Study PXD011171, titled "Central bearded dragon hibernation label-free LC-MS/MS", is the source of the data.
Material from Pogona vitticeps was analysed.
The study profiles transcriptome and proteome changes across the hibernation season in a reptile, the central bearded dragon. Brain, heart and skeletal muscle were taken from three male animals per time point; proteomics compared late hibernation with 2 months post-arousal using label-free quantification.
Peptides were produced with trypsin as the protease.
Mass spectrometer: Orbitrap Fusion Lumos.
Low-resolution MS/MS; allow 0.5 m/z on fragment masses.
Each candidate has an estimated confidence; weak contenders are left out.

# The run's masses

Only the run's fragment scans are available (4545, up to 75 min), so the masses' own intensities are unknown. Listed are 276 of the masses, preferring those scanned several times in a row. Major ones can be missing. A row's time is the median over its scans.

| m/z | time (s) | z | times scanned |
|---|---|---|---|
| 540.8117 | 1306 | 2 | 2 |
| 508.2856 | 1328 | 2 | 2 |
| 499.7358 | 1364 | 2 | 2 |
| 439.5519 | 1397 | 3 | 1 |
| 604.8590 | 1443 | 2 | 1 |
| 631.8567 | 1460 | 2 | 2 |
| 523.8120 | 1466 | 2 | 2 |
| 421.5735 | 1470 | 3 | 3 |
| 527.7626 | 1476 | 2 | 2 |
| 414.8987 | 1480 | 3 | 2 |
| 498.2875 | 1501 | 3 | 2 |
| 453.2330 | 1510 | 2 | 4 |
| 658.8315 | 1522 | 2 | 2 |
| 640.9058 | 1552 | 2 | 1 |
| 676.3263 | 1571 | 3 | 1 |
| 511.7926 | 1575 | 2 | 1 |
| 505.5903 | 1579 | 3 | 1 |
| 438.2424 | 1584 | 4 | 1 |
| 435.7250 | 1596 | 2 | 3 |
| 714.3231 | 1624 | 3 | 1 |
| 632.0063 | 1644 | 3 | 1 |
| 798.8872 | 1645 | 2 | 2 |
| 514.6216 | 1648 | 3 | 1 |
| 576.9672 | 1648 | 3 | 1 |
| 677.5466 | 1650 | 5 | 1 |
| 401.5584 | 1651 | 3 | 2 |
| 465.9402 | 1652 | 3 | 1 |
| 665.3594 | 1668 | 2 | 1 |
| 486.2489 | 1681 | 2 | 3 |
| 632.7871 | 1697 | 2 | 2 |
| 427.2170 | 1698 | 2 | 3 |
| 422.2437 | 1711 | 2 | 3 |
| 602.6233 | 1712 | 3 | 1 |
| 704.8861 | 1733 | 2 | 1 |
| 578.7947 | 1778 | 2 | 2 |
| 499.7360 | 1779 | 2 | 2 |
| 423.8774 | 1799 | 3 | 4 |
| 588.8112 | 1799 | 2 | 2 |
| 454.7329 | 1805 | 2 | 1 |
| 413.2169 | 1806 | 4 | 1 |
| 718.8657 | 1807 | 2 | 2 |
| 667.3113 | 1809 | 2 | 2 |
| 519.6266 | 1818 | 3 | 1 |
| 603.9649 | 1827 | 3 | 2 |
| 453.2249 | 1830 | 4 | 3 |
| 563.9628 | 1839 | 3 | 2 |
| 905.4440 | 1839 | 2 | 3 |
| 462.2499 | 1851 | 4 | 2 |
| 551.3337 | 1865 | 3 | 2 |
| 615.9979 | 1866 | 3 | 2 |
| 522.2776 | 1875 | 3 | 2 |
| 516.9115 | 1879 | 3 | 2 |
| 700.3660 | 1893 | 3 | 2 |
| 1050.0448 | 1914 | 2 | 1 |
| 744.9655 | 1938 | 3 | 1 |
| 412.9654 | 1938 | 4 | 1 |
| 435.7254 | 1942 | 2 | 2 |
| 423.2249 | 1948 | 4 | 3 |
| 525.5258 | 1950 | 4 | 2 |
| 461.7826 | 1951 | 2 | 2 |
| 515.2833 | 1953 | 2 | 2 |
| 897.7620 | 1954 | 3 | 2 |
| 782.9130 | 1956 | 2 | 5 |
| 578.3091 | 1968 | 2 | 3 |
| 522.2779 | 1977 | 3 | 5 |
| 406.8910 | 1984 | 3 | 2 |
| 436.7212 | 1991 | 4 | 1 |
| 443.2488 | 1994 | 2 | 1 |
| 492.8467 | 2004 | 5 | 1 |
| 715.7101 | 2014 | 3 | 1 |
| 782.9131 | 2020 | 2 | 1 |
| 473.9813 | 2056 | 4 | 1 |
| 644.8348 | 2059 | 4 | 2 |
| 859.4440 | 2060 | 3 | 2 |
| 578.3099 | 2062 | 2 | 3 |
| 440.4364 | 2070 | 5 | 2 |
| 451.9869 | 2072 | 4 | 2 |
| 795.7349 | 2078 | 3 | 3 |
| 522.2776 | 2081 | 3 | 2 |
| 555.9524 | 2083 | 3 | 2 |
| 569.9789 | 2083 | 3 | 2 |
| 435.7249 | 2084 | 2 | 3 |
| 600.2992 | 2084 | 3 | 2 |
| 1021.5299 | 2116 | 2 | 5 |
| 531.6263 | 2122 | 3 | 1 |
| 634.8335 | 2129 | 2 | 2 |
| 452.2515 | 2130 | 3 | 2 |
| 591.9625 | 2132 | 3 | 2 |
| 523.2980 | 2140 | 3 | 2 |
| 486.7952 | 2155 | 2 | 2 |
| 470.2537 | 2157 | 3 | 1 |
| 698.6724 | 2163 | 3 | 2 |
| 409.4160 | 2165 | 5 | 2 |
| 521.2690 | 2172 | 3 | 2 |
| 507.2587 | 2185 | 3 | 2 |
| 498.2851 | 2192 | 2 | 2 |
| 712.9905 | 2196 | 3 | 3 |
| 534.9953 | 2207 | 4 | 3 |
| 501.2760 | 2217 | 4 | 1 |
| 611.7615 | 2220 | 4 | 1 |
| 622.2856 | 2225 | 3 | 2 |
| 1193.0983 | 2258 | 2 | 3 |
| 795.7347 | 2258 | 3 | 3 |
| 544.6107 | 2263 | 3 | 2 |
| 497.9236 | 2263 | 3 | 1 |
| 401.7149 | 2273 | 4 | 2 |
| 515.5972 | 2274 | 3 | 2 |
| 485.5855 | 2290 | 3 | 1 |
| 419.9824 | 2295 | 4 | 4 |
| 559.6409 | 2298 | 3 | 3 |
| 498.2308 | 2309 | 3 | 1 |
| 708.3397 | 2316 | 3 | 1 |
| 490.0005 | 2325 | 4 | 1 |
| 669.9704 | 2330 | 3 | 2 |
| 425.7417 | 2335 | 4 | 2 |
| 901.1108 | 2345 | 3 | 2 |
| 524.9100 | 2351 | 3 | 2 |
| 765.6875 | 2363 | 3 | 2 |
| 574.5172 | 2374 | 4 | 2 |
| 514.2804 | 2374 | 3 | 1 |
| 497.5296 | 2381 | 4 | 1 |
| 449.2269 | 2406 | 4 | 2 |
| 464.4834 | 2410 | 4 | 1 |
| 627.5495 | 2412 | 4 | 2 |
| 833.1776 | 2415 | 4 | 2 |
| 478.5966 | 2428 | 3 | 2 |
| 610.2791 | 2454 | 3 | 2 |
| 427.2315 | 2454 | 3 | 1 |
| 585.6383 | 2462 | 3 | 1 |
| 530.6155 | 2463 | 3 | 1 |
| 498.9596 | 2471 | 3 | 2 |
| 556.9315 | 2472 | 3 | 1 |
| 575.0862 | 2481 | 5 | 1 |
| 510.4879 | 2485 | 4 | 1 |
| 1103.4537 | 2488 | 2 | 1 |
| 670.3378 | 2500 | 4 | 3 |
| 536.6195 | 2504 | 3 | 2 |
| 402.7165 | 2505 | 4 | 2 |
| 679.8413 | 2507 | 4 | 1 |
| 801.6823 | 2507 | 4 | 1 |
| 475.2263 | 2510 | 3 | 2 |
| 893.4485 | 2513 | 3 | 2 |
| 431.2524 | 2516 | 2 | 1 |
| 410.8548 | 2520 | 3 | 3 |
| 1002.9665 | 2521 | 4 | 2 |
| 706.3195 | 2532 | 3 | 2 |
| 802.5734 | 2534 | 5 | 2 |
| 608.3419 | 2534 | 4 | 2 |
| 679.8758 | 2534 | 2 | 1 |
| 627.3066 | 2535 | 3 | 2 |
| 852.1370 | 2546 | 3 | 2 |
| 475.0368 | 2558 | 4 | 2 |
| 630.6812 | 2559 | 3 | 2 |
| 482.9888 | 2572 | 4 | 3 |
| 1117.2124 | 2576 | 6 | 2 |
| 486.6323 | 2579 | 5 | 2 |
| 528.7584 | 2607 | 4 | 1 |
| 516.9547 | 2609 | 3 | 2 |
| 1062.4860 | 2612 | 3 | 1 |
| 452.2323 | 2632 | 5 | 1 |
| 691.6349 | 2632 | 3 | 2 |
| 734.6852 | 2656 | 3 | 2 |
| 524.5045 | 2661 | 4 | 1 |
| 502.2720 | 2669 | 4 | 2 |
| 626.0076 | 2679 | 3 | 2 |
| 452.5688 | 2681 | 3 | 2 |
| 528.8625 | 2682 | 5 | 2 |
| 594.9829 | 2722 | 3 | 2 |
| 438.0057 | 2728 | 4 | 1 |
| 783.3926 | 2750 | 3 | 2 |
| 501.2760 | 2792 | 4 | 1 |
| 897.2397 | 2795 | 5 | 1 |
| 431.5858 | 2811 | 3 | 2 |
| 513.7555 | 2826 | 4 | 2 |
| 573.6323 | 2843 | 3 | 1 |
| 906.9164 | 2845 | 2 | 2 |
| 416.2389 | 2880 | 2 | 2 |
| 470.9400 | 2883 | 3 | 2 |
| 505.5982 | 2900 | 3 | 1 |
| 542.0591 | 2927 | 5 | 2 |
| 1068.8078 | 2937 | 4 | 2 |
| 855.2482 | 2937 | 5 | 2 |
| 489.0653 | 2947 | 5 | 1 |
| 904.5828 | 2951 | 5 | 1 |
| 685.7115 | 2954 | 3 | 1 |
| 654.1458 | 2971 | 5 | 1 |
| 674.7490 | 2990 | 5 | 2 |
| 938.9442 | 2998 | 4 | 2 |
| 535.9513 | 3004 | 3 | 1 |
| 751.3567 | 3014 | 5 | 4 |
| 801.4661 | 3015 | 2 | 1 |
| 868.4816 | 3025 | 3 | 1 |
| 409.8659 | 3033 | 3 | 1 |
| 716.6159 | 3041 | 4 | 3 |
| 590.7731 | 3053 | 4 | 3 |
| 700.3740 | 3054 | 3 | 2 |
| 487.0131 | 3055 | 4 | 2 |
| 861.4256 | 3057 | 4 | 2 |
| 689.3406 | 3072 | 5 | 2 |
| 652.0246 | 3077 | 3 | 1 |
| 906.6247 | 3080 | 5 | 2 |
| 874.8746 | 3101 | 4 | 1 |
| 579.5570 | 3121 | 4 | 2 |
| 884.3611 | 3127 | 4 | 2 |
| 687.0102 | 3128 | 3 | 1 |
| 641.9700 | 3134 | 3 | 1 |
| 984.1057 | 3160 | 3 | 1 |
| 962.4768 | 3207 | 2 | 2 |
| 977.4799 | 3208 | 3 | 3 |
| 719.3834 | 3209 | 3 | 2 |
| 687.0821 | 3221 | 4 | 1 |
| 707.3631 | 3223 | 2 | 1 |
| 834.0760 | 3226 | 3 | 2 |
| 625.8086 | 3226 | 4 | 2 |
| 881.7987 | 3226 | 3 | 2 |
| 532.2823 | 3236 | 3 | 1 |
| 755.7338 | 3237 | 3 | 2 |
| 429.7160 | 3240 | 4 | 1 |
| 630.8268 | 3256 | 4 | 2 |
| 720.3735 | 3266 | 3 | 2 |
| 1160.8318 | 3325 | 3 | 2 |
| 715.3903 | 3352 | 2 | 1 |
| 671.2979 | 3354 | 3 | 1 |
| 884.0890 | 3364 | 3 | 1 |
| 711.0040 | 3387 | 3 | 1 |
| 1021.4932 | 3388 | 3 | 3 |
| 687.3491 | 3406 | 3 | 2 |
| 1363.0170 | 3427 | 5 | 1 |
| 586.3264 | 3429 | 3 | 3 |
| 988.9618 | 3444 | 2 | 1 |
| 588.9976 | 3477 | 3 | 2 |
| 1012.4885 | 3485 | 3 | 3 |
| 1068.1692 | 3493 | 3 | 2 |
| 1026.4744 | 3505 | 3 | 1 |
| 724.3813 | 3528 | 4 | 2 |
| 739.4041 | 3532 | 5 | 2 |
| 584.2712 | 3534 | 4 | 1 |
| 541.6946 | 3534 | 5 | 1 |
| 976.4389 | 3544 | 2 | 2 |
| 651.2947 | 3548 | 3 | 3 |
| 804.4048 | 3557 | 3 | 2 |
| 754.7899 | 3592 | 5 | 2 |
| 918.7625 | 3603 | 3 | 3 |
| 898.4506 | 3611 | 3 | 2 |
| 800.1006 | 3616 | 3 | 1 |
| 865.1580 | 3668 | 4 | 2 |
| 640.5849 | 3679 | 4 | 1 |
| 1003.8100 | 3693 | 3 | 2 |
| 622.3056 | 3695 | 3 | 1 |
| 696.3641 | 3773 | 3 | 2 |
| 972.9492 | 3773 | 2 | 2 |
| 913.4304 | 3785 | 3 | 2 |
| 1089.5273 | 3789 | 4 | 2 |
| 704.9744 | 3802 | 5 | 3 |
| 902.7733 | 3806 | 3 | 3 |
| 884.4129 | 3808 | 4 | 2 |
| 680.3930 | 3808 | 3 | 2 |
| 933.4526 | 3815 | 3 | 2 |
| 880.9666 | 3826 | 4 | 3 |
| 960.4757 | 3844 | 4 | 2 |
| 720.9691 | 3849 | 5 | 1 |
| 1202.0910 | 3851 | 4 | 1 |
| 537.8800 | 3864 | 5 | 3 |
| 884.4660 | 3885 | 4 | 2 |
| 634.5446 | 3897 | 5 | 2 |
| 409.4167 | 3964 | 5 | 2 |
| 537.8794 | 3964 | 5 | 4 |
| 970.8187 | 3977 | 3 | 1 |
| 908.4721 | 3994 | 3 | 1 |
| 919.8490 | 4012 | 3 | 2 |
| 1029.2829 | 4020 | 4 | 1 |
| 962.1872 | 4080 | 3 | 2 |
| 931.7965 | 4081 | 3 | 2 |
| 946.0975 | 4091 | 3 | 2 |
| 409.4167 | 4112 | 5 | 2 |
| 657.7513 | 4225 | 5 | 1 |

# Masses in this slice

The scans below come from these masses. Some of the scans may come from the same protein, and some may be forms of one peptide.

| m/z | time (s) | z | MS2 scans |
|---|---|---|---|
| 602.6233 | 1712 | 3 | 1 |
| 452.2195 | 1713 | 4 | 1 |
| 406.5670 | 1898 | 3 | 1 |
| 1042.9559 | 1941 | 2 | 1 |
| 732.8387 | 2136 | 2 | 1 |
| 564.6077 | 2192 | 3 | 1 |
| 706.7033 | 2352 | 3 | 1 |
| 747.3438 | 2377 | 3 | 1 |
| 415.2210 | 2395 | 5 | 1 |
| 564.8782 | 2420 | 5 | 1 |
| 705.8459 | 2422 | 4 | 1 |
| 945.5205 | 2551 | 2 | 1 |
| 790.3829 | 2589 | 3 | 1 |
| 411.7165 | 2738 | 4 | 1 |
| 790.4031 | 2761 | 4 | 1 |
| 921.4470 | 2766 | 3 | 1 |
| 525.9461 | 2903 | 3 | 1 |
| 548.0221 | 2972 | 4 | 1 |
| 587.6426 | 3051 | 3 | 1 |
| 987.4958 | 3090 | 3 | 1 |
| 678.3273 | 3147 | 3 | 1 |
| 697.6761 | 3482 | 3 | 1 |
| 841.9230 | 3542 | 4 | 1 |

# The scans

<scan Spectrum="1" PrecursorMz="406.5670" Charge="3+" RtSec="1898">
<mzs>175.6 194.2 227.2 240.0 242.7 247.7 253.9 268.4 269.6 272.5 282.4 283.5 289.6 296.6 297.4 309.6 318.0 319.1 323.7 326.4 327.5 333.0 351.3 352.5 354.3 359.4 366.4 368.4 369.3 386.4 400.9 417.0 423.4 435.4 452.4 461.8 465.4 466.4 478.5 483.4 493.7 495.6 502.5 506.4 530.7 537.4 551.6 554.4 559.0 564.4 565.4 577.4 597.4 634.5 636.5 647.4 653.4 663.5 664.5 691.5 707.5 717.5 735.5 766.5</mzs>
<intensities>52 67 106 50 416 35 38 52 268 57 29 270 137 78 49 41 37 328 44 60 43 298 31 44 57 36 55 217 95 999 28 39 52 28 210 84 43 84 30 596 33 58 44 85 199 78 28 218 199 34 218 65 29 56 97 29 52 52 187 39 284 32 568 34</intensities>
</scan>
Peak labels: 386.4 -> y4; 483.4 -> y5 +P; 554.4 -> y6 +A; 653.4 -> y7 +V; 766.5 -> y8 +I; 461.8 -> y9^2 +R; 530.7 -> y10^2 +H; 559.0 -> y11^2 +G; 452.4 -> b4; 565.4 -> b5 +I; 283.5 -> b5^2; 664.5 -> b6 +V; 333.0 -> b6^2; 735.5 -> b7 +A; 368.4 -> b7^2; 417.0 -> b8^2 +P; 466.4 -> y5-NH3; 636.5 -> y7-NH3; 435.4 -> b4-NH3
Peptide matches:
1) TGHRIVAPPGGR, 0.99
Protein: Dihydropyrimidinase-related protein 1 isoform X1 (CRMP1, A0ABM5GHC8)

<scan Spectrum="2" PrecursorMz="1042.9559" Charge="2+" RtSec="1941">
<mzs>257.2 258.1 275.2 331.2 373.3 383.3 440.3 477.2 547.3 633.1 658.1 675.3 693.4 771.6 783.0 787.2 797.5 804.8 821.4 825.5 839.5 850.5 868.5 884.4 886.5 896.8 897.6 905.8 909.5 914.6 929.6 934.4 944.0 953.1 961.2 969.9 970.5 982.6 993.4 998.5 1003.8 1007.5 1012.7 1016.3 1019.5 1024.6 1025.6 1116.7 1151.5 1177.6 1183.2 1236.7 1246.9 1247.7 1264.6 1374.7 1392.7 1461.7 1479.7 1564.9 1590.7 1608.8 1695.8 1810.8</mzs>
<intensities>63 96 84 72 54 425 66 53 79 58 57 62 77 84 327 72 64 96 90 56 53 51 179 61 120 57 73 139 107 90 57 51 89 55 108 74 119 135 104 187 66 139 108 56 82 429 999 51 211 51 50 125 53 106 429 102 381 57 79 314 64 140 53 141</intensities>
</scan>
Peak labels: 275.2 -> y2 +QQ; 477.2 -> y4 +SD; 693.4 -> y6 +SE; 821.4 -> y7 +Q; 934.4 -> y8 +I; 440.3 -> b4; 909.5 -> b8; 1151.5 -> b10 +QN; 1264.6 -> b11 +I; 1392.7 -> b12 +Q; 1479.7 -> b13 +S; 1608.8 -> b14 +E; 1695.8 -> b15 +S; 1810.8 -> b16 +D; 257.2 -> y2-H2O; 258.1 -> y2-NH3; 373.3 -> y3-NH3; 675.3 -> y6-H2O; 1019.5 -> b9-H2O; 1247.7 -> b11-NH3; 1374.7 -> b12-H2O; 1461.7 -> b13-H2O; 1590.7 -> b14-H2O; 1236.7 -> a11
Peptide matches:
1) SKHSPNEEQNIQSESDQQ, 0.99
Protein: Protein farnesyltransferase/geranylgeranyltransferase type-1 subunit alpha (FNTA, A0A6J0U8E7)

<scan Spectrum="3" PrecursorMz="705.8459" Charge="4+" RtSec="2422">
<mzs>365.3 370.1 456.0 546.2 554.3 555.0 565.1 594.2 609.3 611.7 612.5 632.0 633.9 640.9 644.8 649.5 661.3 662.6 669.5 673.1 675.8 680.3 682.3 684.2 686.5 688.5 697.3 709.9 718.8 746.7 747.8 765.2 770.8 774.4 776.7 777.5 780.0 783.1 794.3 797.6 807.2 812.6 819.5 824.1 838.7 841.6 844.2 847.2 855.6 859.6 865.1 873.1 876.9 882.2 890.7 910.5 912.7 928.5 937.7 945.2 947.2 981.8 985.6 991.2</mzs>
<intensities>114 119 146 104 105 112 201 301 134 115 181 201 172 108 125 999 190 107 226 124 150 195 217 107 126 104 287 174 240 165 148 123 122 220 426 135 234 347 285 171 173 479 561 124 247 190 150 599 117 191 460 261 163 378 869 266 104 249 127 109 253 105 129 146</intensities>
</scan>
Peak labels: 718.8 -> y12^2; 783.1 -> y13^2 +Q; 847.2 -> y15^2 +GA; 890.7 -> y16^2 +S; 594.2 -> y16^3; 947.2 -> y17^2 +L; 776.7 -> y21^3; 819.5 -> y22^3 +Q; 865.1 -> y23^3 +H; 365.3 -> b3 +NLH; 928.5 -> b8
Peptide matches:
1) NLHQSNFSLSGAQVDDNNPRRTGHR, 0.99
Protein: Dihydropyrimidinase-related protein 1 isoform X1 (CRMP1, A0ABM5GHC8)

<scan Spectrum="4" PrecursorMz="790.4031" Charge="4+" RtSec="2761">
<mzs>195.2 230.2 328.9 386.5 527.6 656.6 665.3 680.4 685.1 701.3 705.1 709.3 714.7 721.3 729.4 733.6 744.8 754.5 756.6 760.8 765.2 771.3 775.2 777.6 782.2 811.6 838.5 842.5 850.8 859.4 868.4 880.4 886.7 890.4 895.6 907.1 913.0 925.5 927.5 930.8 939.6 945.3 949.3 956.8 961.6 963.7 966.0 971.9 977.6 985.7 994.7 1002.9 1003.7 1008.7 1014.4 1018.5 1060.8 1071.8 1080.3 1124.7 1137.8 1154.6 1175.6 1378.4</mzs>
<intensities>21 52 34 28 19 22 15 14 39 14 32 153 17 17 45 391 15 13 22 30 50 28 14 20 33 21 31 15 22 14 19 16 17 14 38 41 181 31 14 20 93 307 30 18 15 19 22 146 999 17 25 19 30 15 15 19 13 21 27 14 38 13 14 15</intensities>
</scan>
Peak labels: 328.9 -> y5^2; 771.3 -> y6 +D; 765.2 -> y14^2; 838.5 -> y15^2 +F; 895.6 -> y16^2 +N; 1071.8 -> y19^2 +HQS; 977.6 -> y26^3; 230.2 -> b2 +TQ; 733.6 -> b13-H2O^2
Peptide matches:
1) TQPPPIRNLHQSNFSLSGAQVDDNNPRR, 0.99
Protein: Dihydropyrimidinase-related protein 1 isoform X1 (CRMP1, A0ABM5GHC8)

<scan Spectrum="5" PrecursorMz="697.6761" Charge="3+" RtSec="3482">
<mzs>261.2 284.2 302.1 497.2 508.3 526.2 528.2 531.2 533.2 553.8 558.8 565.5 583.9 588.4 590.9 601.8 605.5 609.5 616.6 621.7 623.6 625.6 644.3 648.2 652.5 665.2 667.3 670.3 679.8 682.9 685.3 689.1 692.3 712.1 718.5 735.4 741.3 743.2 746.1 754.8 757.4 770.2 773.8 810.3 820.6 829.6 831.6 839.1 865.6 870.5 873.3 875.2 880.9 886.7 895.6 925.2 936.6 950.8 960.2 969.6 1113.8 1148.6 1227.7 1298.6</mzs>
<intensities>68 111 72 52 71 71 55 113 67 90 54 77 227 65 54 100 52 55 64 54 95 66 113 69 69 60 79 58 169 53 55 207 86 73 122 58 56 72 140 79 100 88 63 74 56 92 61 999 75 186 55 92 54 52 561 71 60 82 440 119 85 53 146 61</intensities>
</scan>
Peak labels: no ion series assigned
Peptide matches: not identified

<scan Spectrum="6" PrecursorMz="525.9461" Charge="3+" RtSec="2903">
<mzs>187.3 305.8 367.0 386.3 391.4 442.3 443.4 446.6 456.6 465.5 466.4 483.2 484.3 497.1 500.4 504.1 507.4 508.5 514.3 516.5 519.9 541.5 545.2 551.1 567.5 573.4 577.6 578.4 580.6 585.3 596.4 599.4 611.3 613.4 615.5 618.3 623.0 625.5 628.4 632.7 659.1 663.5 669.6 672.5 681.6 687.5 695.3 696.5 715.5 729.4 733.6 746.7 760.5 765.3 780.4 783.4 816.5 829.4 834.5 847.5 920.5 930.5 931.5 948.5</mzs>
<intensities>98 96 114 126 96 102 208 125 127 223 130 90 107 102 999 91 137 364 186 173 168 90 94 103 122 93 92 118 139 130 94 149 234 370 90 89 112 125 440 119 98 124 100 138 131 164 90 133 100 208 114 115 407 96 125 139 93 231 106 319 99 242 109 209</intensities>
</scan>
Peak labels: 386.3 -> y3 +PNR; 443.4 -> y4 +G; 500.4 -> y5 +G; 628.4 -> y6 +Q; 729.4 -> y7 +T; 816.5 -> y8 +S; 681.6 -> y12^2; 484.3 -> b4; 613.4 -> b5 +E; 760.5 -> b6 +F; 847.5 -> b7 +S; 948.5 -> b8 +T; 567.5 -> b10^2 +QG; 930.5 -> b8-H2O; 931.5 -> b8-H2O M+1
Peptide matches:
1) TIRLEFSTQGGPNR, 0.99
Protein: Nucleolin (NCL, A0A6J0V1U9)

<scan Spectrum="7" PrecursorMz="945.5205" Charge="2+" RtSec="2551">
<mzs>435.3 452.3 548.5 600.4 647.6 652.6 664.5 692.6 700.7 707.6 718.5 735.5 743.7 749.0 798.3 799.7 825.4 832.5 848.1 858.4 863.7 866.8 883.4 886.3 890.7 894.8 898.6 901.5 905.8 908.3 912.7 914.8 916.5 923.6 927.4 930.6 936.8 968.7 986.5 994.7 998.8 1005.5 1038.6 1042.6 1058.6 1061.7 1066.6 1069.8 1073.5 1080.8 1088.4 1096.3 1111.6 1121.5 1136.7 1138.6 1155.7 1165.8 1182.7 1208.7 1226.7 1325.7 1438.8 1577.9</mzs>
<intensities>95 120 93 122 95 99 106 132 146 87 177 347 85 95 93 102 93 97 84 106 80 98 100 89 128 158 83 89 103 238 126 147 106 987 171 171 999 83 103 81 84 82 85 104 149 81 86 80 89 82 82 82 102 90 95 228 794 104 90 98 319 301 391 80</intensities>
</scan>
Against scan 1, this peptide measures about 672.35 Da heavier. Shared peaks include scan 1's b4, b6 and b7. Shifted by that mass: scan 1's y4 to 1058.6 (y11 here), y5 to 1155.7 (y12 here), y6 to 1226.7 (y13 here), y7 to 1325.7 (y14 here), y8 to 1438.8 (y15 here).
Peak labels: 1058.6 -> y11; 1155.7 -> y12 +P; 1226.7 -> y13 +A; 1325.7 -> y14 +V; 1438.8 -> y15 +I; 866.8 -> y17^2 +HR; 452.3 -> b4; 664.5 -> b6 +IV; 735.5 -> b7 +A; 832.5 -> b8 +P; 986.5 -> b10 +PG; 1138.6 -> y12-NH3; 1208.7 -> y13-H2O; 1577.9 -> y16-NH3; 435.3 -> b4-NH3; 718.5 -> b7-NH3; 968.7 -> b10-H2O; 1182.7 -> b12-NH3; 707.6 -> a7; 901.5 -> a9; 936.8 -> parent-H2O^2
Peptide matches:
1) TGHRIVAPPGGRSNITSLG, 0.99
Protein: Dihydropyrimidinase-related protein 1 isoform X1 (CRMP1, A0ABM5GHC8)

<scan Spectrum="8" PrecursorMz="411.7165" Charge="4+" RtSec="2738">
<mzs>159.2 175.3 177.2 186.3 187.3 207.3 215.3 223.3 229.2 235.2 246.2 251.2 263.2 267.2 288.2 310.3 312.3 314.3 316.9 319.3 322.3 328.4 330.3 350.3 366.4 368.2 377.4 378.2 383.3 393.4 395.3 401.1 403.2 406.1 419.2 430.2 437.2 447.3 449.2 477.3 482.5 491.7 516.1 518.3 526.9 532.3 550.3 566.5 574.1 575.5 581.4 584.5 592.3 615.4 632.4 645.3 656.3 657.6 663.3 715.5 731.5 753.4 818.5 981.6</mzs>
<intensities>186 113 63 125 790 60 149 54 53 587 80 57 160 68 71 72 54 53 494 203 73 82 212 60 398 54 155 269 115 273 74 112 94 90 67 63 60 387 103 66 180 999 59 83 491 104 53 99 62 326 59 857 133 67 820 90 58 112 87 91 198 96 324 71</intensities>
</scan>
Peak labels: 175.3 -> y1 +R; 319.3 -> y3 +GS; 447.3 -> y4 +K; 575.5 -> y5 +K; 288.2 -> y5^2; 632.4 -> y6 +G; 316.9 -> y6^2; 731.5 -> y7 +V; 366.4 -> y7^2; 818.5 -> y8 +S; 981.6 -> y9 +Y; 491.7 -> y9^2; 526.9 -> y10^2 +A; 584.5 -> y11^2 +D; 715.5 -> y13^2 +DF; 330.3 -> b3 +TID; 477.3 -> b4 +F; 592.3 -> b5 +D; 430.2 -> y4-NH3; 615.4 -> y6-NH3; 482.5 -> y9-H2O^2; 312.3 -> b3-H2O; 645.3 -> b6-H2O; 187.3 -> a2; 663.3 -> b6 or b12^2
Peptide matches:
1) TIDFDAYSVGKKGSR, 0.99
Protein: Dihydropyrimidinase-related protein 1 isoform X1 (CRMP1, A0ABM5GHC8)

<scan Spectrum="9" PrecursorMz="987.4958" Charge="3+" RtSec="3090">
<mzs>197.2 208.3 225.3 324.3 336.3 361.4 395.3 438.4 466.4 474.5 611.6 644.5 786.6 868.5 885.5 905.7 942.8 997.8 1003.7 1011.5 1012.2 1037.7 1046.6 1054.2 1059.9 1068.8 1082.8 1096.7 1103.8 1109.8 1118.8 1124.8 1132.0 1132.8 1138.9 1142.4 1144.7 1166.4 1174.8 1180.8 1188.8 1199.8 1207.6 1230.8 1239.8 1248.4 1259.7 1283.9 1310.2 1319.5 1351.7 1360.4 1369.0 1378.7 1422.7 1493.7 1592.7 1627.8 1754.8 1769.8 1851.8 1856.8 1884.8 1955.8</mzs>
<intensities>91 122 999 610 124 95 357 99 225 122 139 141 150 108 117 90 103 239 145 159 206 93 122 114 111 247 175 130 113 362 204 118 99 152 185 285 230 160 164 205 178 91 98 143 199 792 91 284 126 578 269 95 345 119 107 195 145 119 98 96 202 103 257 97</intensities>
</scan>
Peak labels: 361.4 -> y3 +TIK; 474.5 -> y4 +L; 611.6 -> y5 +H; 868.5 -> y7 +QE; 997.8 -> y8 +E; 1144.7 -> y9 +F; 1259.7 -> y10 +D; 1068.8 -> y18^2; 1142.4 -> y19^2 +F; 1199.8 -> y20^2 +D; 1248.4 -> y21^2 +P; 1283.9 -> y22^2 +A; 1319.5 -> y23^2 +A; 1369.0 -> y24^2 +V; 225.3 -> b2 +SH; 324.3 -> b3 +V; 395.3 -> b4 +A; 466.4 -> b5 +A; 1109.8 -> b10; 1059.9 -> y18-H2O^2; 1188.8 -> b11-H2O; 197.2 -> a2; 438.4 -> a5
Peptide matches:
1) SHVAAPDFQRPPQAAQDFEQEHLTIK, 0.99
Protein: Reticulon (RTN3, A0ABM5F440)

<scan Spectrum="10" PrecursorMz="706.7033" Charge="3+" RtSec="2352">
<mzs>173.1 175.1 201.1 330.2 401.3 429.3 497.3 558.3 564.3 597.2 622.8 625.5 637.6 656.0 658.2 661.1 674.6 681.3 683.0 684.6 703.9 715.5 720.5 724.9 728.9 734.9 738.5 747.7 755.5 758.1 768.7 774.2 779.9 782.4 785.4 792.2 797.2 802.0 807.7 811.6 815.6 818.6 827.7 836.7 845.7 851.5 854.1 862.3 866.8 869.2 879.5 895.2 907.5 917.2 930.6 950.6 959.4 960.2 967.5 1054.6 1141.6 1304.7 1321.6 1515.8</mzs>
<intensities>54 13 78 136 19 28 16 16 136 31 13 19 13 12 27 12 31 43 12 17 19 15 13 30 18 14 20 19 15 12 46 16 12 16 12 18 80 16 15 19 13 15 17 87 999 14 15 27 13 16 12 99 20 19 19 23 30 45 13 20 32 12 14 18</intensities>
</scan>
Peak labels: 1141.6 -> y10; 1304.7 -> y11 +Y; 681.3 -> y12^2 +G; 724.9 -> y13^2 +S; 768.7 -> y14^2 +S; 797.2 -> y15^2 +G; 845.7 -> y16^2 +P; 564.3 -> y16^3; 201.1 -> b2 +SL; 330.2 -> b3 +E; 429.3 -> b4 +V; 836.7 -> y16-H2O^2; 173.1 -> a2; 895.2 -> y17^2 or b18-H2O^2
Peptide matches:
1) SLEVPGSSGYSSQTIKKGHR, 0.99
Protein: 26S proteasome non-ATPase regulatory subunit 4 (LOC110081456, A0ABM5F4V0)

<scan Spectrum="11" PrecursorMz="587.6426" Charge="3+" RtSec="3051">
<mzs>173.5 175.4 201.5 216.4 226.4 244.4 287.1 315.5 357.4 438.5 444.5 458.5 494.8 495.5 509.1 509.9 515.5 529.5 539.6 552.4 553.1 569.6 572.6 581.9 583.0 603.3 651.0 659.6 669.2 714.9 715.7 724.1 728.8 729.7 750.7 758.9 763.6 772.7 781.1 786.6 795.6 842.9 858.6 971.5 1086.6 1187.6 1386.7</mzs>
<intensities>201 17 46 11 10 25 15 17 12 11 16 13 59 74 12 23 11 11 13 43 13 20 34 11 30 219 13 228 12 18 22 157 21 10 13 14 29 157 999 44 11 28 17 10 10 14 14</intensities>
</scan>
Peak labels: 572.6 -> y4; 494.8 -> y8^2; 552.4 -> y9^2 +D; 603.3 -> y10^2 +T; 659.6 -> y11^2 +L; 724.1 -> y12^2 +E; 781.1 -> y13^2 +N; 201.5 -> b2 +SI; 444.5 -> b4 +NE; 728.8 -> b13-H2O^2; 173.5 -> a2
Peptide matches:
1) SINELTDLSTDRQLR, 0.99
Protein: Cilia- and flagella-associated protein 418 (CFAP418, A0A6J0SXG2)

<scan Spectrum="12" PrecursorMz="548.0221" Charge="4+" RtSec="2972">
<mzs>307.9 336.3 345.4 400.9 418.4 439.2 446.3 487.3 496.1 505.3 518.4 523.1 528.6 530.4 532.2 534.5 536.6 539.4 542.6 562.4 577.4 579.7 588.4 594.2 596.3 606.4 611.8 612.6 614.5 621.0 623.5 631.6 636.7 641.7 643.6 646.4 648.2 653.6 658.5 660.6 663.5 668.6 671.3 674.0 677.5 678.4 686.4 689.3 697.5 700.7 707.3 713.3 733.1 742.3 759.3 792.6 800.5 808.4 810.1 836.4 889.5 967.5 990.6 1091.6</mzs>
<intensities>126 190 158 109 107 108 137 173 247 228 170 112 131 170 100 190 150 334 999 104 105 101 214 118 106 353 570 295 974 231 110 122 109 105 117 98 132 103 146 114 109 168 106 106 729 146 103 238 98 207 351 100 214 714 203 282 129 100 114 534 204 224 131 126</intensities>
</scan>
Peak labels: 446.3 -> y4; 614.5 -> y6 +PA; 307.9 -> y6^2; 889.5 -> y8 +FK; 990.6 -> y9 +T; 1091.6 -> y10 +T; 611.8 -> y11^2 +M; 677.5 -> y12^2 +M; 792.6 -> y14^2 +TE; 418.4 -> b4; 505.3 -> b5 +S; 606.4 -> b6 +T; 707.3 -> b7 +T; 836.4 -> b8 +E; 967.5 -> b9 +M; 588.4 -> b6-H2O; 689.3 -> b7-H2O; 742.3 -> y13^2 or y7
Peptide matches:
1) RSSSSTTEMMTTFKPALSAR, 0.99
Protein: SLIT-ROBO Rho GTPase-activating protein 3 (SRGAP3, A0A6J0TFF0)

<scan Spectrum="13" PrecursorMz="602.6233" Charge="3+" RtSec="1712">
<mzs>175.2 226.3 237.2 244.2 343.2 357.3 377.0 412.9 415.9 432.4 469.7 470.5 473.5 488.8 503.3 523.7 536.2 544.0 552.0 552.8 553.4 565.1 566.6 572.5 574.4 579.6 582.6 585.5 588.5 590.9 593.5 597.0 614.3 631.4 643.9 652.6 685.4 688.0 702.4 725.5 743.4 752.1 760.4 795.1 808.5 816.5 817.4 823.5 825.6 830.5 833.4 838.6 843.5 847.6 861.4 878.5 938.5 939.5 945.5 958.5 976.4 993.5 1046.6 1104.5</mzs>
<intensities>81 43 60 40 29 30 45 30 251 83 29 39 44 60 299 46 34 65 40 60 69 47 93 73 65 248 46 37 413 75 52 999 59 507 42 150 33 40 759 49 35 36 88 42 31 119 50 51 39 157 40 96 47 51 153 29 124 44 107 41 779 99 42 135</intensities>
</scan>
Peak labels: 175.2 -> y1 +R; 432.4 -> y3 +QE; 503.3 -> y4 +A; 631.4 -> y5 +Q; 702.4 -> y6 +A; 830.5 -> y7 +K; 415.9 -> y7^2; 945.5 -> y8 +D; 473.5 -> y8^2; 1046.6 -> y9 +T; 523.7 -> y9^2; 725.5 -> y12^2 +QDC[Carbamidomethyl]; 357.3 -> b3 +LSR; 760.4 -> b6 +QDC[Carbamidomethyl]; 861.4 -> b7 +T; 976.4 -> b8 +D; 488.8 -> b8^2; 1104.5 -> b9 +K; 552.8 -> b9^2; 588.5 -> b10^2 +A; 652.6 -> b11^2 +Q; 688.0 -> b12^2 +A; 752.1 -> b13^2 +Q; 816.5 -> b14^2 +E; 614.3 -> y5-NH3; 685.4 -> y6-NH3; 843.5 -> b7-H2O; 958.5 -> b8-H2O; 579.6 -> b10-H2O^2; 597.0 -> parent-H2O^3
Peptide matches:
1) LSRQDC[Carbamidomethyl]TDKAQAQER, 0.99
Protein: Cilia- and flagella-associated protein 418 (CFAP418, A0A6J0SXG2)

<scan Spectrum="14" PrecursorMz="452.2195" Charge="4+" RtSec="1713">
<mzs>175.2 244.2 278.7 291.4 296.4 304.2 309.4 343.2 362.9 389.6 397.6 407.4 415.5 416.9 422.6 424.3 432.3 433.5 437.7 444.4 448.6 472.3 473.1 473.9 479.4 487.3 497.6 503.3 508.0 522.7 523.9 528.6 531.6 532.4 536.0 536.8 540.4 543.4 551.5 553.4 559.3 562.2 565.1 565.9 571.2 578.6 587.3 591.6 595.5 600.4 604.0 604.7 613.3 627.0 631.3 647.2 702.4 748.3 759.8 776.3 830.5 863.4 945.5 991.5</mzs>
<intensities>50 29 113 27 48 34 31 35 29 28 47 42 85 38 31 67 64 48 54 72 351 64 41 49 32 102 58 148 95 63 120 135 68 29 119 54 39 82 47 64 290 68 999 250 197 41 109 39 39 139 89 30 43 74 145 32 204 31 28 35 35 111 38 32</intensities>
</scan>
Same neutral mass as scan 13, in a different charge state and at about the same time. Shared peaks include that scan's y1, y3, y4, y5, y6, y7, y8 and y9^2.
Peak labels: 175.2 -> y1 +R; 304.2 -> y2 +E; 432.3 -> y3 +Q; 503.3 -> y4 +A; 631.3 -> y5 +Q; 702.4 -> y6 +A; 830.5 -> y7 +K; 945.5 -> y8 +D; 523.9 -> y9^2 +T; 604.0 -> y10^2 +C[Carbamidomethyl]; 536.0 -> y13^3 +RQD; 565.1 -> y14^3 +S; 600.4 -> b5
Peptide matches:
1) LSRQDC[Carbamidomethyl]TDKAQAQER, 0.99
Protein: Cilia- and flagella-associated protein 418 (CFAP418, A0A6J0SXG2)

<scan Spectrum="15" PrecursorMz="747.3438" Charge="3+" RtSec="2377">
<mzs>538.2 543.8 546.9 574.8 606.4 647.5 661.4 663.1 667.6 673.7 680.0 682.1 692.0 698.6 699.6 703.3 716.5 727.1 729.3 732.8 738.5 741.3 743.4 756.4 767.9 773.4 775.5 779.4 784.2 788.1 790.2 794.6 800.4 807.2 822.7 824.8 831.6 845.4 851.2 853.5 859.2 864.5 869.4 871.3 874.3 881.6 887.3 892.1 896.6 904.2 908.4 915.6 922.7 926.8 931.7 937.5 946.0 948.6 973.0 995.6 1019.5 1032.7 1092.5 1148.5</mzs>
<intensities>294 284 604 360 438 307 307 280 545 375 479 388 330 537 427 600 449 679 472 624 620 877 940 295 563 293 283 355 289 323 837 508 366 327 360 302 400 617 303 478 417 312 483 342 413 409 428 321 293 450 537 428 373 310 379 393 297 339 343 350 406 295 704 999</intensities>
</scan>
Peak labels: 606.4 -> y5; 794.6 -> y7 +GM; 881.6 -> y8 +S; 995.6 -> y9 +N; 1092.5 -> y10 +P; 546.9 -> y10^2; 948.6 -> b9; 1019.5 -> b10 +A; 1148.5 -> b11 +E; 574.8 -> b11^2; 853.5 -> b17^2; 538.2 -> y10-H2O^2 or y10-NH3^2
Peptide matches:
1) STHLHAVSDAEPNSGMAVTC[Carbamidomethyl]R, 0.90
Protein: 2-(3-amino-3-carboxypropyl)histidine synthase subunit 2 (DPH2, A0A6J0SYU7)

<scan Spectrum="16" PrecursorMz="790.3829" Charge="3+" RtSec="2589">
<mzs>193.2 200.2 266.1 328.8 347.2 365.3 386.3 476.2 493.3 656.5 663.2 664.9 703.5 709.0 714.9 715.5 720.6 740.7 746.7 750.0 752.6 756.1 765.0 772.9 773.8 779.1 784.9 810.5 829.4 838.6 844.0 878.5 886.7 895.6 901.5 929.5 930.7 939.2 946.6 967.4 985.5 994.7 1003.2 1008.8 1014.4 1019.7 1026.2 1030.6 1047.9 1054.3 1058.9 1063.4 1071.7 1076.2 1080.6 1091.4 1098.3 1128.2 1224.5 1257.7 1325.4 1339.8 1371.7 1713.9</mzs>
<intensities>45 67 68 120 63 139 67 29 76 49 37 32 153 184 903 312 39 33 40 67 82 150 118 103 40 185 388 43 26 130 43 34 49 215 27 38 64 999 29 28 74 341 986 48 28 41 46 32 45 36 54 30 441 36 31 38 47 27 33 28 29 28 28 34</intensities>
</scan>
Compared with scan 3, the neutral mass is about 451.23 Da lighter. Recurring here: scan 3's b3. Shifted by that mass, divided by the ion's charge: that scan's y16^2 to 664.9 (y12^2 here), y23^3 to 714.9 (y19^3 here).
Peak labels: 656.5 -> y5; 328.8 -> y5^2; 386.3 -> y6^2 +D; 985.5 -> y8 +VD; 664.9 -> y12^2; 765.0 -> y14^2 +SL; 838.6 -> y15^2 +F; 895.6 -> y16^2 +N; 939.2 -> y17^2 +S; 1003.2 -> y18^2 +Q; 1071.7 -> y19^2 +H; 714.9 -> y19^3; 1128.2 -> y20^2 +L; 752.6 -> y20^3; 365.3 -> b3 +NLH; 493.3 -> b4 +Q; 1713.9 -> b16; 1098.3 -> b20^2; 756.1 -> y14-H2O^2; 829.4 -> y15-H2O^2; 347.2 -> b3-H2O; 476.2 -> b4-NH3; 200.2 -> a2; 709.0 -> y19-H2O^3 or y19-NH3^3
Peptide matches:
1) NLHQSNFSLSGAQVDDNNPRR, 0.99
Protein: Dihydropyrimidinase-related protein 1 isoform X1 (CRMP1, A0ABM5GHC8)

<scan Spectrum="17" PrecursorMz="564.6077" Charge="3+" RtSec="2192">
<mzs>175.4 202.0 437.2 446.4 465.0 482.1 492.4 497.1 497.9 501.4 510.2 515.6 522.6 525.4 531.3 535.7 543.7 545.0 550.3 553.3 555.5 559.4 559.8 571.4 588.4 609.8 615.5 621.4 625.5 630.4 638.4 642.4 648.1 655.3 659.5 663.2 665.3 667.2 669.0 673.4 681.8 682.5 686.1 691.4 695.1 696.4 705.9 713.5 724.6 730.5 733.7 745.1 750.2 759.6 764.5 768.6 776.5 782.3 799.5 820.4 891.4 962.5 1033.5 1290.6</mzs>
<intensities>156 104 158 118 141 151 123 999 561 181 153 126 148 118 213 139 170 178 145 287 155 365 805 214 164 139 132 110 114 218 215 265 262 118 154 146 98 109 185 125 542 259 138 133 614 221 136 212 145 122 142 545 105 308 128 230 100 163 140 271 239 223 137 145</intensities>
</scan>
Peak labels: 531.3 -> y4; 588.4 -> y5 +G; 659.5 -> y6 +A; 730.5 -> y7 +A; 501.4 -> y10^2 +EAA; 630.4 -> y12^2 +EE; 695.1 -> y13^2 +E; 691.4 -> b5; 820.4 -> b6 +E; 891.4 -> b7 +A; 446.4 -> b7^2; 962.5 -> b8 +A; 482.1 -> b8^2; 1033.5 -> b9 +A; 1290.6 -> b12 +AGE; 759.6 -> b14^2 +RA; 571.4 -> y5-NH3; 642.4 -> y6-NH3; 437.2 -> y9^2 or b7-H2O^2
Peptide matches:
1) FREEEEAAAAGERAR, 0.99
Protein: Cilia- and flagella-associated protein 418 (CFAP418, A0A6J0SXG2)

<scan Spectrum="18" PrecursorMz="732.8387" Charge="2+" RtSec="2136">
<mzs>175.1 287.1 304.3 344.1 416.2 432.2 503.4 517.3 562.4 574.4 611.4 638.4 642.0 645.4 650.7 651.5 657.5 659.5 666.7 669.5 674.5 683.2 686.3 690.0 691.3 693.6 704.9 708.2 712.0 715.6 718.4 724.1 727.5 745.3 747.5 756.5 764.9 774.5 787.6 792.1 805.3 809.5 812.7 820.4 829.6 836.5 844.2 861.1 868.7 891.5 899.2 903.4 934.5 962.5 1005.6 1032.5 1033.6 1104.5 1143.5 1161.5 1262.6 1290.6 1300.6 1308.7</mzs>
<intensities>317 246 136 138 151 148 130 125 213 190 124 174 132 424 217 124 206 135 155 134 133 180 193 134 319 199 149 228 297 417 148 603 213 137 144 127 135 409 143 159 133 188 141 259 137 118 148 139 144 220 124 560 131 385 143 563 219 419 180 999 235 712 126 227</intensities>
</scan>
Compared with scan 17, the neutral mass is about 227.14 Da lighter. The peaks in common include scan 17's b5, b6, b7, b8 and b12. Shifted by that mass: scan 17's y6 to 432.2 (y4 here), y7 to 503.4 (y5 here).
Peak labels: 175.1 -> y1 +R; 432.2 -> y4 +AGE; 503.4 -> y5 +A; 574.4 -> y6 +A; 645.4 -> y7 +A; 774.5 -> y8 +E; 903.4 -> y9 +E; 1032.5 -> y10 +E; 1161.5 -> y11 +E; 659.5 -> y12^2 +R; 562.4 -> b4; 691.3 -> b5 +E; 820.4 -> b6 +E; 891.5 -> b7 +A; 962.5 -> b8 +A; 1104.5 -> b10 +AA; 1290.6 -> b12 +GE; 1300.6 -> y12-NH3; 416.2 -> b3-NH3; 1005.6 -> a9; 1262.6 -> a12; 287.1 -> y2-NH3 or b2-NH3; 304.3 -> b2 or y2; 1143.5 -> b11-H2O or y11-H2O; 724.1 -> parent-H2O^2; 1033.6 -> y10 M+1
Peptide matches:
1) FREEEEAAAAGER, 0.99
Protein: Cilia- and flagella-associated protein 418 (CFAP418, A0A6J0SXG2)

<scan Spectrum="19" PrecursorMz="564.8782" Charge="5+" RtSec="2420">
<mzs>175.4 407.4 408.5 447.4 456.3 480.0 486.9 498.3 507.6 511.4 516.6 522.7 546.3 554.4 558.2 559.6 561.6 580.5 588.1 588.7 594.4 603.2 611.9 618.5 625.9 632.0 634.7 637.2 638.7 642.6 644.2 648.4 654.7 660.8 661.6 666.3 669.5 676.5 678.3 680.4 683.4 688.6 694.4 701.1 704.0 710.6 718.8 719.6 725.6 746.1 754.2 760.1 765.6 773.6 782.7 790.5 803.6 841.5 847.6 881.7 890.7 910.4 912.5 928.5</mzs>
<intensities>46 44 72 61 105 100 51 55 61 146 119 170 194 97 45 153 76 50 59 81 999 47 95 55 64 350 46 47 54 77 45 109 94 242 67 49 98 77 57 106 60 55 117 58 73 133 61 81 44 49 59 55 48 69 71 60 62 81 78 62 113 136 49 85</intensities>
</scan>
Same neutral mass as scan 3, in a different charge state and at about the same time. The peaks in common include that scan's b8, y16^2 and y16^3.
Peak labels: 554.4 -> y9^2; 611.9 -> y10^2 +D; 669.5 -> y11^2 +D; 480.0 -> y12^3 +V; 546.3 -> y14^3 +AQ; 890.7 -> y16^2 +SG; 594.4 -> y16^3; 632.0 -> y17^3 +L; 660.8 -> y18^3 +S; 580.5 -> b5; 694.4 -> b6 +N; 841.5 -> b7 +F; 928.5 -> b8 +S; 910.4 -> b8-H2O
Peptide matches:
1) NLHQSNFSLSGAQVDDNNPRRTGHR, 0.99
Protein: Dihydropyrimidinase-related protein 1 isoform X1 (CRMP1, A0ABM5GHC8)

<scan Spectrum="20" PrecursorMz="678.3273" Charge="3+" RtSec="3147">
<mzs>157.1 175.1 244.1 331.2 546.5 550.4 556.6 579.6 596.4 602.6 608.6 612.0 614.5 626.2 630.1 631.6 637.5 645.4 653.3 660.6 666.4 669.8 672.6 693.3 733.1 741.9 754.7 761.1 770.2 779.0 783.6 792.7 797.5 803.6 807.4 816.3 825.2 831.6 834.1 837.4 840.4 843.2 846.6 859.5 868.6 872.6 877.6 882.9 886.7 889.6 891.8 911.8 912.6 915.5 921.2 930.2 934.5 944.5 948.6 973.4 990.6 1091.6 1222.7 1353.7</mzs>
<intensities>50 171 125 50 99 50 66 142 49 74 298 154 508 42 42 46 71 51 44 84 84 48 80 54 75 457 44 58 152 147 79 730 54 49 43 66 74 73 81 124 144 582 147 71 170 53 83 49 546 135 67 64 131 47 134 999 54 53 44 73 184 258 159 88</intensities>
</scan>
Against scan 12, the neutral mass is about 156.10 Da lighter. The peaks in common include that scan's y6, y8, y9, y10, y11^2 and y14^2.
Peak labels: 614.5 -> y6; 889.6 -> y8 +FK; 990.6 -> y9 +T; 1091.6 -> y10 +T; 546.5 -> y10^2; 1222.7 -> y11 +M; 612.0 -> y11^2; 1353.7 -> y12 +M; 741.9 -> y13^2 +E; 792.7 -> y14^2 +T; 843.2 -> y15^2 +T; 886.7 -> y16^2 +S; 596.4 -> y6-H2O; 872.6 -> y8-NH3; 783.6 -> y14-H2O^2; 834.1 -> y15-H2O^2; 877.6 -> y16-H2O^2; 244.1 -> b3-H2O; 175.1 -> y1 or b2; 930.2 -> y17^2 or b18^2; 672.6 -> parent-H2O^3
Peptide matches:
1) SSSSTTEMMTTFKPALSAR, 0.99
Protein: SLIT-ROBO Rho GTPase-activating protein 3 (SRGAP3, A0A6J0TFF0)

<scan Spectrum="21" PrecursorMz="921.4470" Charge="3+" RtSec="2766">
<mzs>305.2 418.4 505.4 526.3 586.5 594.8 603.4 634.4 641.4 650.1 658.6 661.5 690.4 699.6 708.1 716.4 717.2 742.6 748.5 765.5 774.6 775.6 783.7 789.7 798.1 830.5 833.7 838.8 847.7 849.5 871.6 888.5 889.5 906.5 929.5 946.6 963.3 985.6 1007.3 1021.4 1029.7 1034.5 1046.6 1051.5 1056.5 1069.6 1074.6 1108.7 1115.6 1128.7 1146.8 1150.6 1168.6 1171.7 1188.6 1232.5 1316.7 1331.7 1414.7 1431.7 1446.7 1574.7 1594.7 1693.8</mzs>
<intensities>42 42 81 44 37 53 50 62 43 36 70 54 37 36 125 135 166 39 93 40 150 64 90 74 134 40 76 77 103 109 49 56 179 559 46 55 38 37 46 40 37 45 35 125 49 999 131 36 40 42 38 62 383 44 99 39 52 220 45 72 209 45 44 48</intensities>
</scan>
Peak labels: 305.2 -> y3 +GTK; 418.4 -> y4 +L; 505.4 -> y5 +S; 634.4 -> y6 +E; 748.5 -> y7 +N; 849.5 -> y8 +T; 906.5 -> y9 +G; 1069.6 -> y10 +Y; 1168.6 -> y11 +V; 1331.7 -> y12 +Y; 1446.7 -> y13 +D; 1574.7 -> y14 +Q; 661.5 -> b6; 774.6 -> b7 +I; 889.5 -> b8 +D; 946.6 -> b9 +G; 1074.6 -> b10 +Q; 1188.6 -> b11 +N; 594.8 -> b11^2; 1316.7 -> b12 +Q; 1431.7 -> b13 +D; 716.4 -> b13^2; 1594.7 -> b14 +Y; 798.1 -> b14^2; 1693.8 -> b15 +V; 847.7 -> b15^2; 888.5 -> y9-H2O; 1150.6 -> y11-H2O; 871.6 -> b8-H2O; 1171.7 -> b11-NH3; 1414.7 -> b13-NH3; 708.1 -> b13-NH3^2; 1046.6 -> a10; 1051.5 -> y19^2 or y10-H2O; 775.6 -> b7 M+1
Peptide matches:
1) KAGKEFIDGQNQDYVYGTNESLGTK, 0.99
Protein: Reticulon (RTN3, A0ABM5F440)

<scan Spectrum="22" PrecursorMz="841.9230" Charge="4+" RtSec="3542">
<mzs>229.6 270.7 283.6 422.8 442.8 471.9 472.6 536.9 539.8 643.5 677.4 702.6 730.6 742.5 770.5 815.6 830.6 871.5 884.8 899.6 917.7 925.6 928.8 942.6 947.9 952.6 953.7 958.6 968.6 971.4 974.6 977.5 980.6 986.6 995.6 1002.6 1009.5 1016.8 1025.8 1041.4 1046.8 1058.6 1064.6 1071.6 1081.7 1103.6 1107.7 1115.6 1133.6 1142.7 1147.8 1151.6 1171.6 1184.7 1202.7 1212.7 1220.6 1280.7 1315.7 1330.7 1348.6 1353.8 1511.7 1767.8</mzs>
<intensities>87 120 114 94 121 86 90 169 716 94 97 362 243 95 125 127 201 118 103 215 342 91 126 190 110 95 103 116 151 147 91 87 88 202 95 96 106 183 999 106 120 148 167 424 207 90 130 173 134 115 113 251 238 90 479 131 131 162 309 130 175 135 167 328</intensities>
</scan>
Peak labels: 702.6 -> y6; 830.6 -> y7 +Q; 917.7 -> y8 +S; 1064.6 -> y9 +F; 1151.6 -> y10 +S; 1280.7 -> y11 +E; 770.5 -> y13^2 +C[Carbamidomethyl]V; 1767.8 -> y15 +PM; 884.8 -> y15^2; 1025.8 -> y18^2 +PGK; 1147.8 -> y20^2 +MI; 1353.8 -> y24^2; 942.6 -> b10; 471.9 -> b10^2; 1071.6 -> b11 +E; 1202.7 -> b12 +M; 1315.7 -> b13 +I; 1107.7 -> b21^2; 899.6 -> y8-H2O; 1133.6 -> y10-H2O; 925.6 -> b10-NH3; 1184.7 -> b12-H2O
Peptide matches:
1) SLKSGDAAIVEMIPGKPMC[Carbamidomethyl]VESFSQYPPLGR, 0.99
Protein: Elongation factor 1-alpha (EEF1A2, A0ABM5G5B4)

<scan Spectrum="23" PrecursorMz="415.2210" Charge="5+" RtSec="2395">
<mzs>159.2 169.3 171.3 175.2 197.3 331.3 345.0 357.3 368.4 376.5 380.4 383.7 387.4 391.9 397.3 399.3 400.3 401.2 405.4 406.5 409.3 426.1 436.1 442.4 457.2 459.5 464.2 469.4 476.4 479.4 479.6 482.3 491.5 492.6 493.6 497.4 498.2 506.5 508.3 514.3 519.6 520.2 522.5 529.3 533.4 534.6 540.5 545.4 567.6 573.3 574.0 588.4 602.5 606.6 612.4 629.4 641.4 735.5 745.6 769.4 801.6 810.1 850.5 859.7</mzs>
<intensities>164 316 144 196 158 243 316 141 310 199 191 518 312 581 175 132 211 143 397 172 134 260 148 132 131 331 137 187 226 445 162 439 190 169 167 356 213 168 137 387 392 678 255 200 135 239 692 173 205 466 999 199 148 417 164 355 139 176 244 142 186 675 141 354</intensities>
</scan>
Peak labels: 175.2 -> y1 +R; 331.3 -> y3 +GV; 459.5 -> y4 +K; 588.4 -> y5 +E; 735.5 -> y6 +F; 368.4 -> y6^2; 745.6 -> y12^2; 497.4 -> y12^3; 810.1 -> y13^2 +E; 540.5 -> y13^3; 859.7 -> y14^2 +V; 573.3 -> y14^3; 606.6 -> y15^3 +V; 159.2 -> b2 +AS
Peptide matches:
1) ASPVVEERPEKDFEKGVR, 0.99
Protein: Leucine-rich repeat flightless-interacting protein 1 isoform X1 (LRRFIP1, A0ABM5EKB5)

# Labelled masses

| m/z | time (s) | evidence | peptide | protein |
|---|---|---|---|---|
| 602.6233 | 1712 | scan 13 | LSRQDC[Carbamidomethyl]TDKAQAQER | CFAP418 |
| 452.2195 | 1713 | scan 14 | LSRQDC[Carbamidomethyl]TDKAQAQER | CFAP418 |
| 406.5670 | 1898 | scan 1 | TGHRIVAPPGGR | CRMP1 |
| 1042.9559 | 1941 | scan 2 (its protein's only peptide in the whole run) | SKHSPNEEQNIQSESDQQ | FNTA (rests on one peptide) |
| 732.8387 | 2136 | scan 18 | FREEEEAAAAGER | CFAP418 |
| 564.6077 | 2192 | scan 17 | FREEEEAAAAGERAR | CFAP418 |
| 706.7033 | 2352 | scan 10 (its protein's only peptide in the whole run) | SLEVPGSSGYSSQTIKKGHR | 26S proteasome non-ATPase regulatory subunit 4 (A0ABM5F4V0) (rests on one peptide) |
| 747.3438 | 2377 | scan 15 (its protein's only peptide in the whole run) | STHLHAVSDAEPNSGMAVTC[Carbamidomethyl]R | DPH2 (rests on one peptide) |
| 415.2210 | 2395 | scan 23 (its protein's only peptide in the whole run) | ASPVVEERPEKDFEKGVR | LRRFIP1 (rests on one peptide) |
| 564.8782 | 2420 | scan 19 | NLHQSNFSLSGAQVDDNNPRRTGHR | CRMP1 |
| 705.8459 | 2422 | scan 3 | NLHQSNFSLSGAQVDDNNPRRTGHR | CRMP1 |
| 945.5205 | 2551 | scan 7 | TGHRIVAPPGGRSNITSLG | CRMP1 |
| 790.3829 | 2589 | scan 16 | NLHQSNFSLSGAQVDDNNPRR | CRMP1 |
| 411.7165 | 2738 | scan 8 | TIDFDAYSVGKKGSR | CRMP1 |
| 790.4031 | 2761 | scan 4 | TQPPPIRNLHQSNFSLSGAQVDDNNPRR | CRMP1 |
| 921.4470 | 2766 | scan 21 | KAGKEFIDGQNQDYVYGTNESLGTK | RTN3 |
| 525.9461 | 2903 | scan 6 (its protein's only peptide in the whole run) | TIRLEFSTQGGPNR | NCL (rests on one peptide) |
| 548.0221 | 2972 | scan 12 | RSSSSTTEMMTTFKPALSAR | SRGAP3 |
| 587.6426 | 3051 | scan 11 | SINELTDLSTDRQLR | CFAP418 |
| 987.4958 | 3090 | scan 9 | SHVAAPDFQRPPQAAQDFEQEHLTIK | RTN3 |
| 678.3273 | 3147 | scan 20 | SSSSTTEMMTTFKPALSAR | SRGAP3 |
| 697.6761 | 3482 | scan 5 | unassigned | - |
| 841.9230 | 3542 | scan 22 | SLKSGDAAIVEMIPGKPMC[Carbamidomethyl]VESFSQYPPLGR | EEF1A2 |

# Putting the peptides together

- Scans 1, 3, 4, 7, 8, 16 and 19: 6 peptides of Dihydropyrimidinase-related protein 1 isoform X1 (CRMP1, A0ABM5GHC8). These scans cover residues 47-61 and 640-686 of its 686 residues.
- Scans 9 and 21: 2 peptides of Reticulon (RTN3, A0ABM5F440). These scans cover residues 47-71 and 553-578 of its 871 residues.
- Scans 11, 13, 14, 17 and 18: 4 peptides of Cilia- and flagella-associated protein 418 (CFAP418, A0A6J0SXG2). These scans cover residues 19-33, 38-52 and 193-207 of its 215 residues.
- Scans 12 and 20: 2 peptides of SLIT-ROBO Rho GTPase-activating protein 3 (SRGAP3, A0A6J0TFF0). These scans cover residues 1029-1048 of its 1101 residues.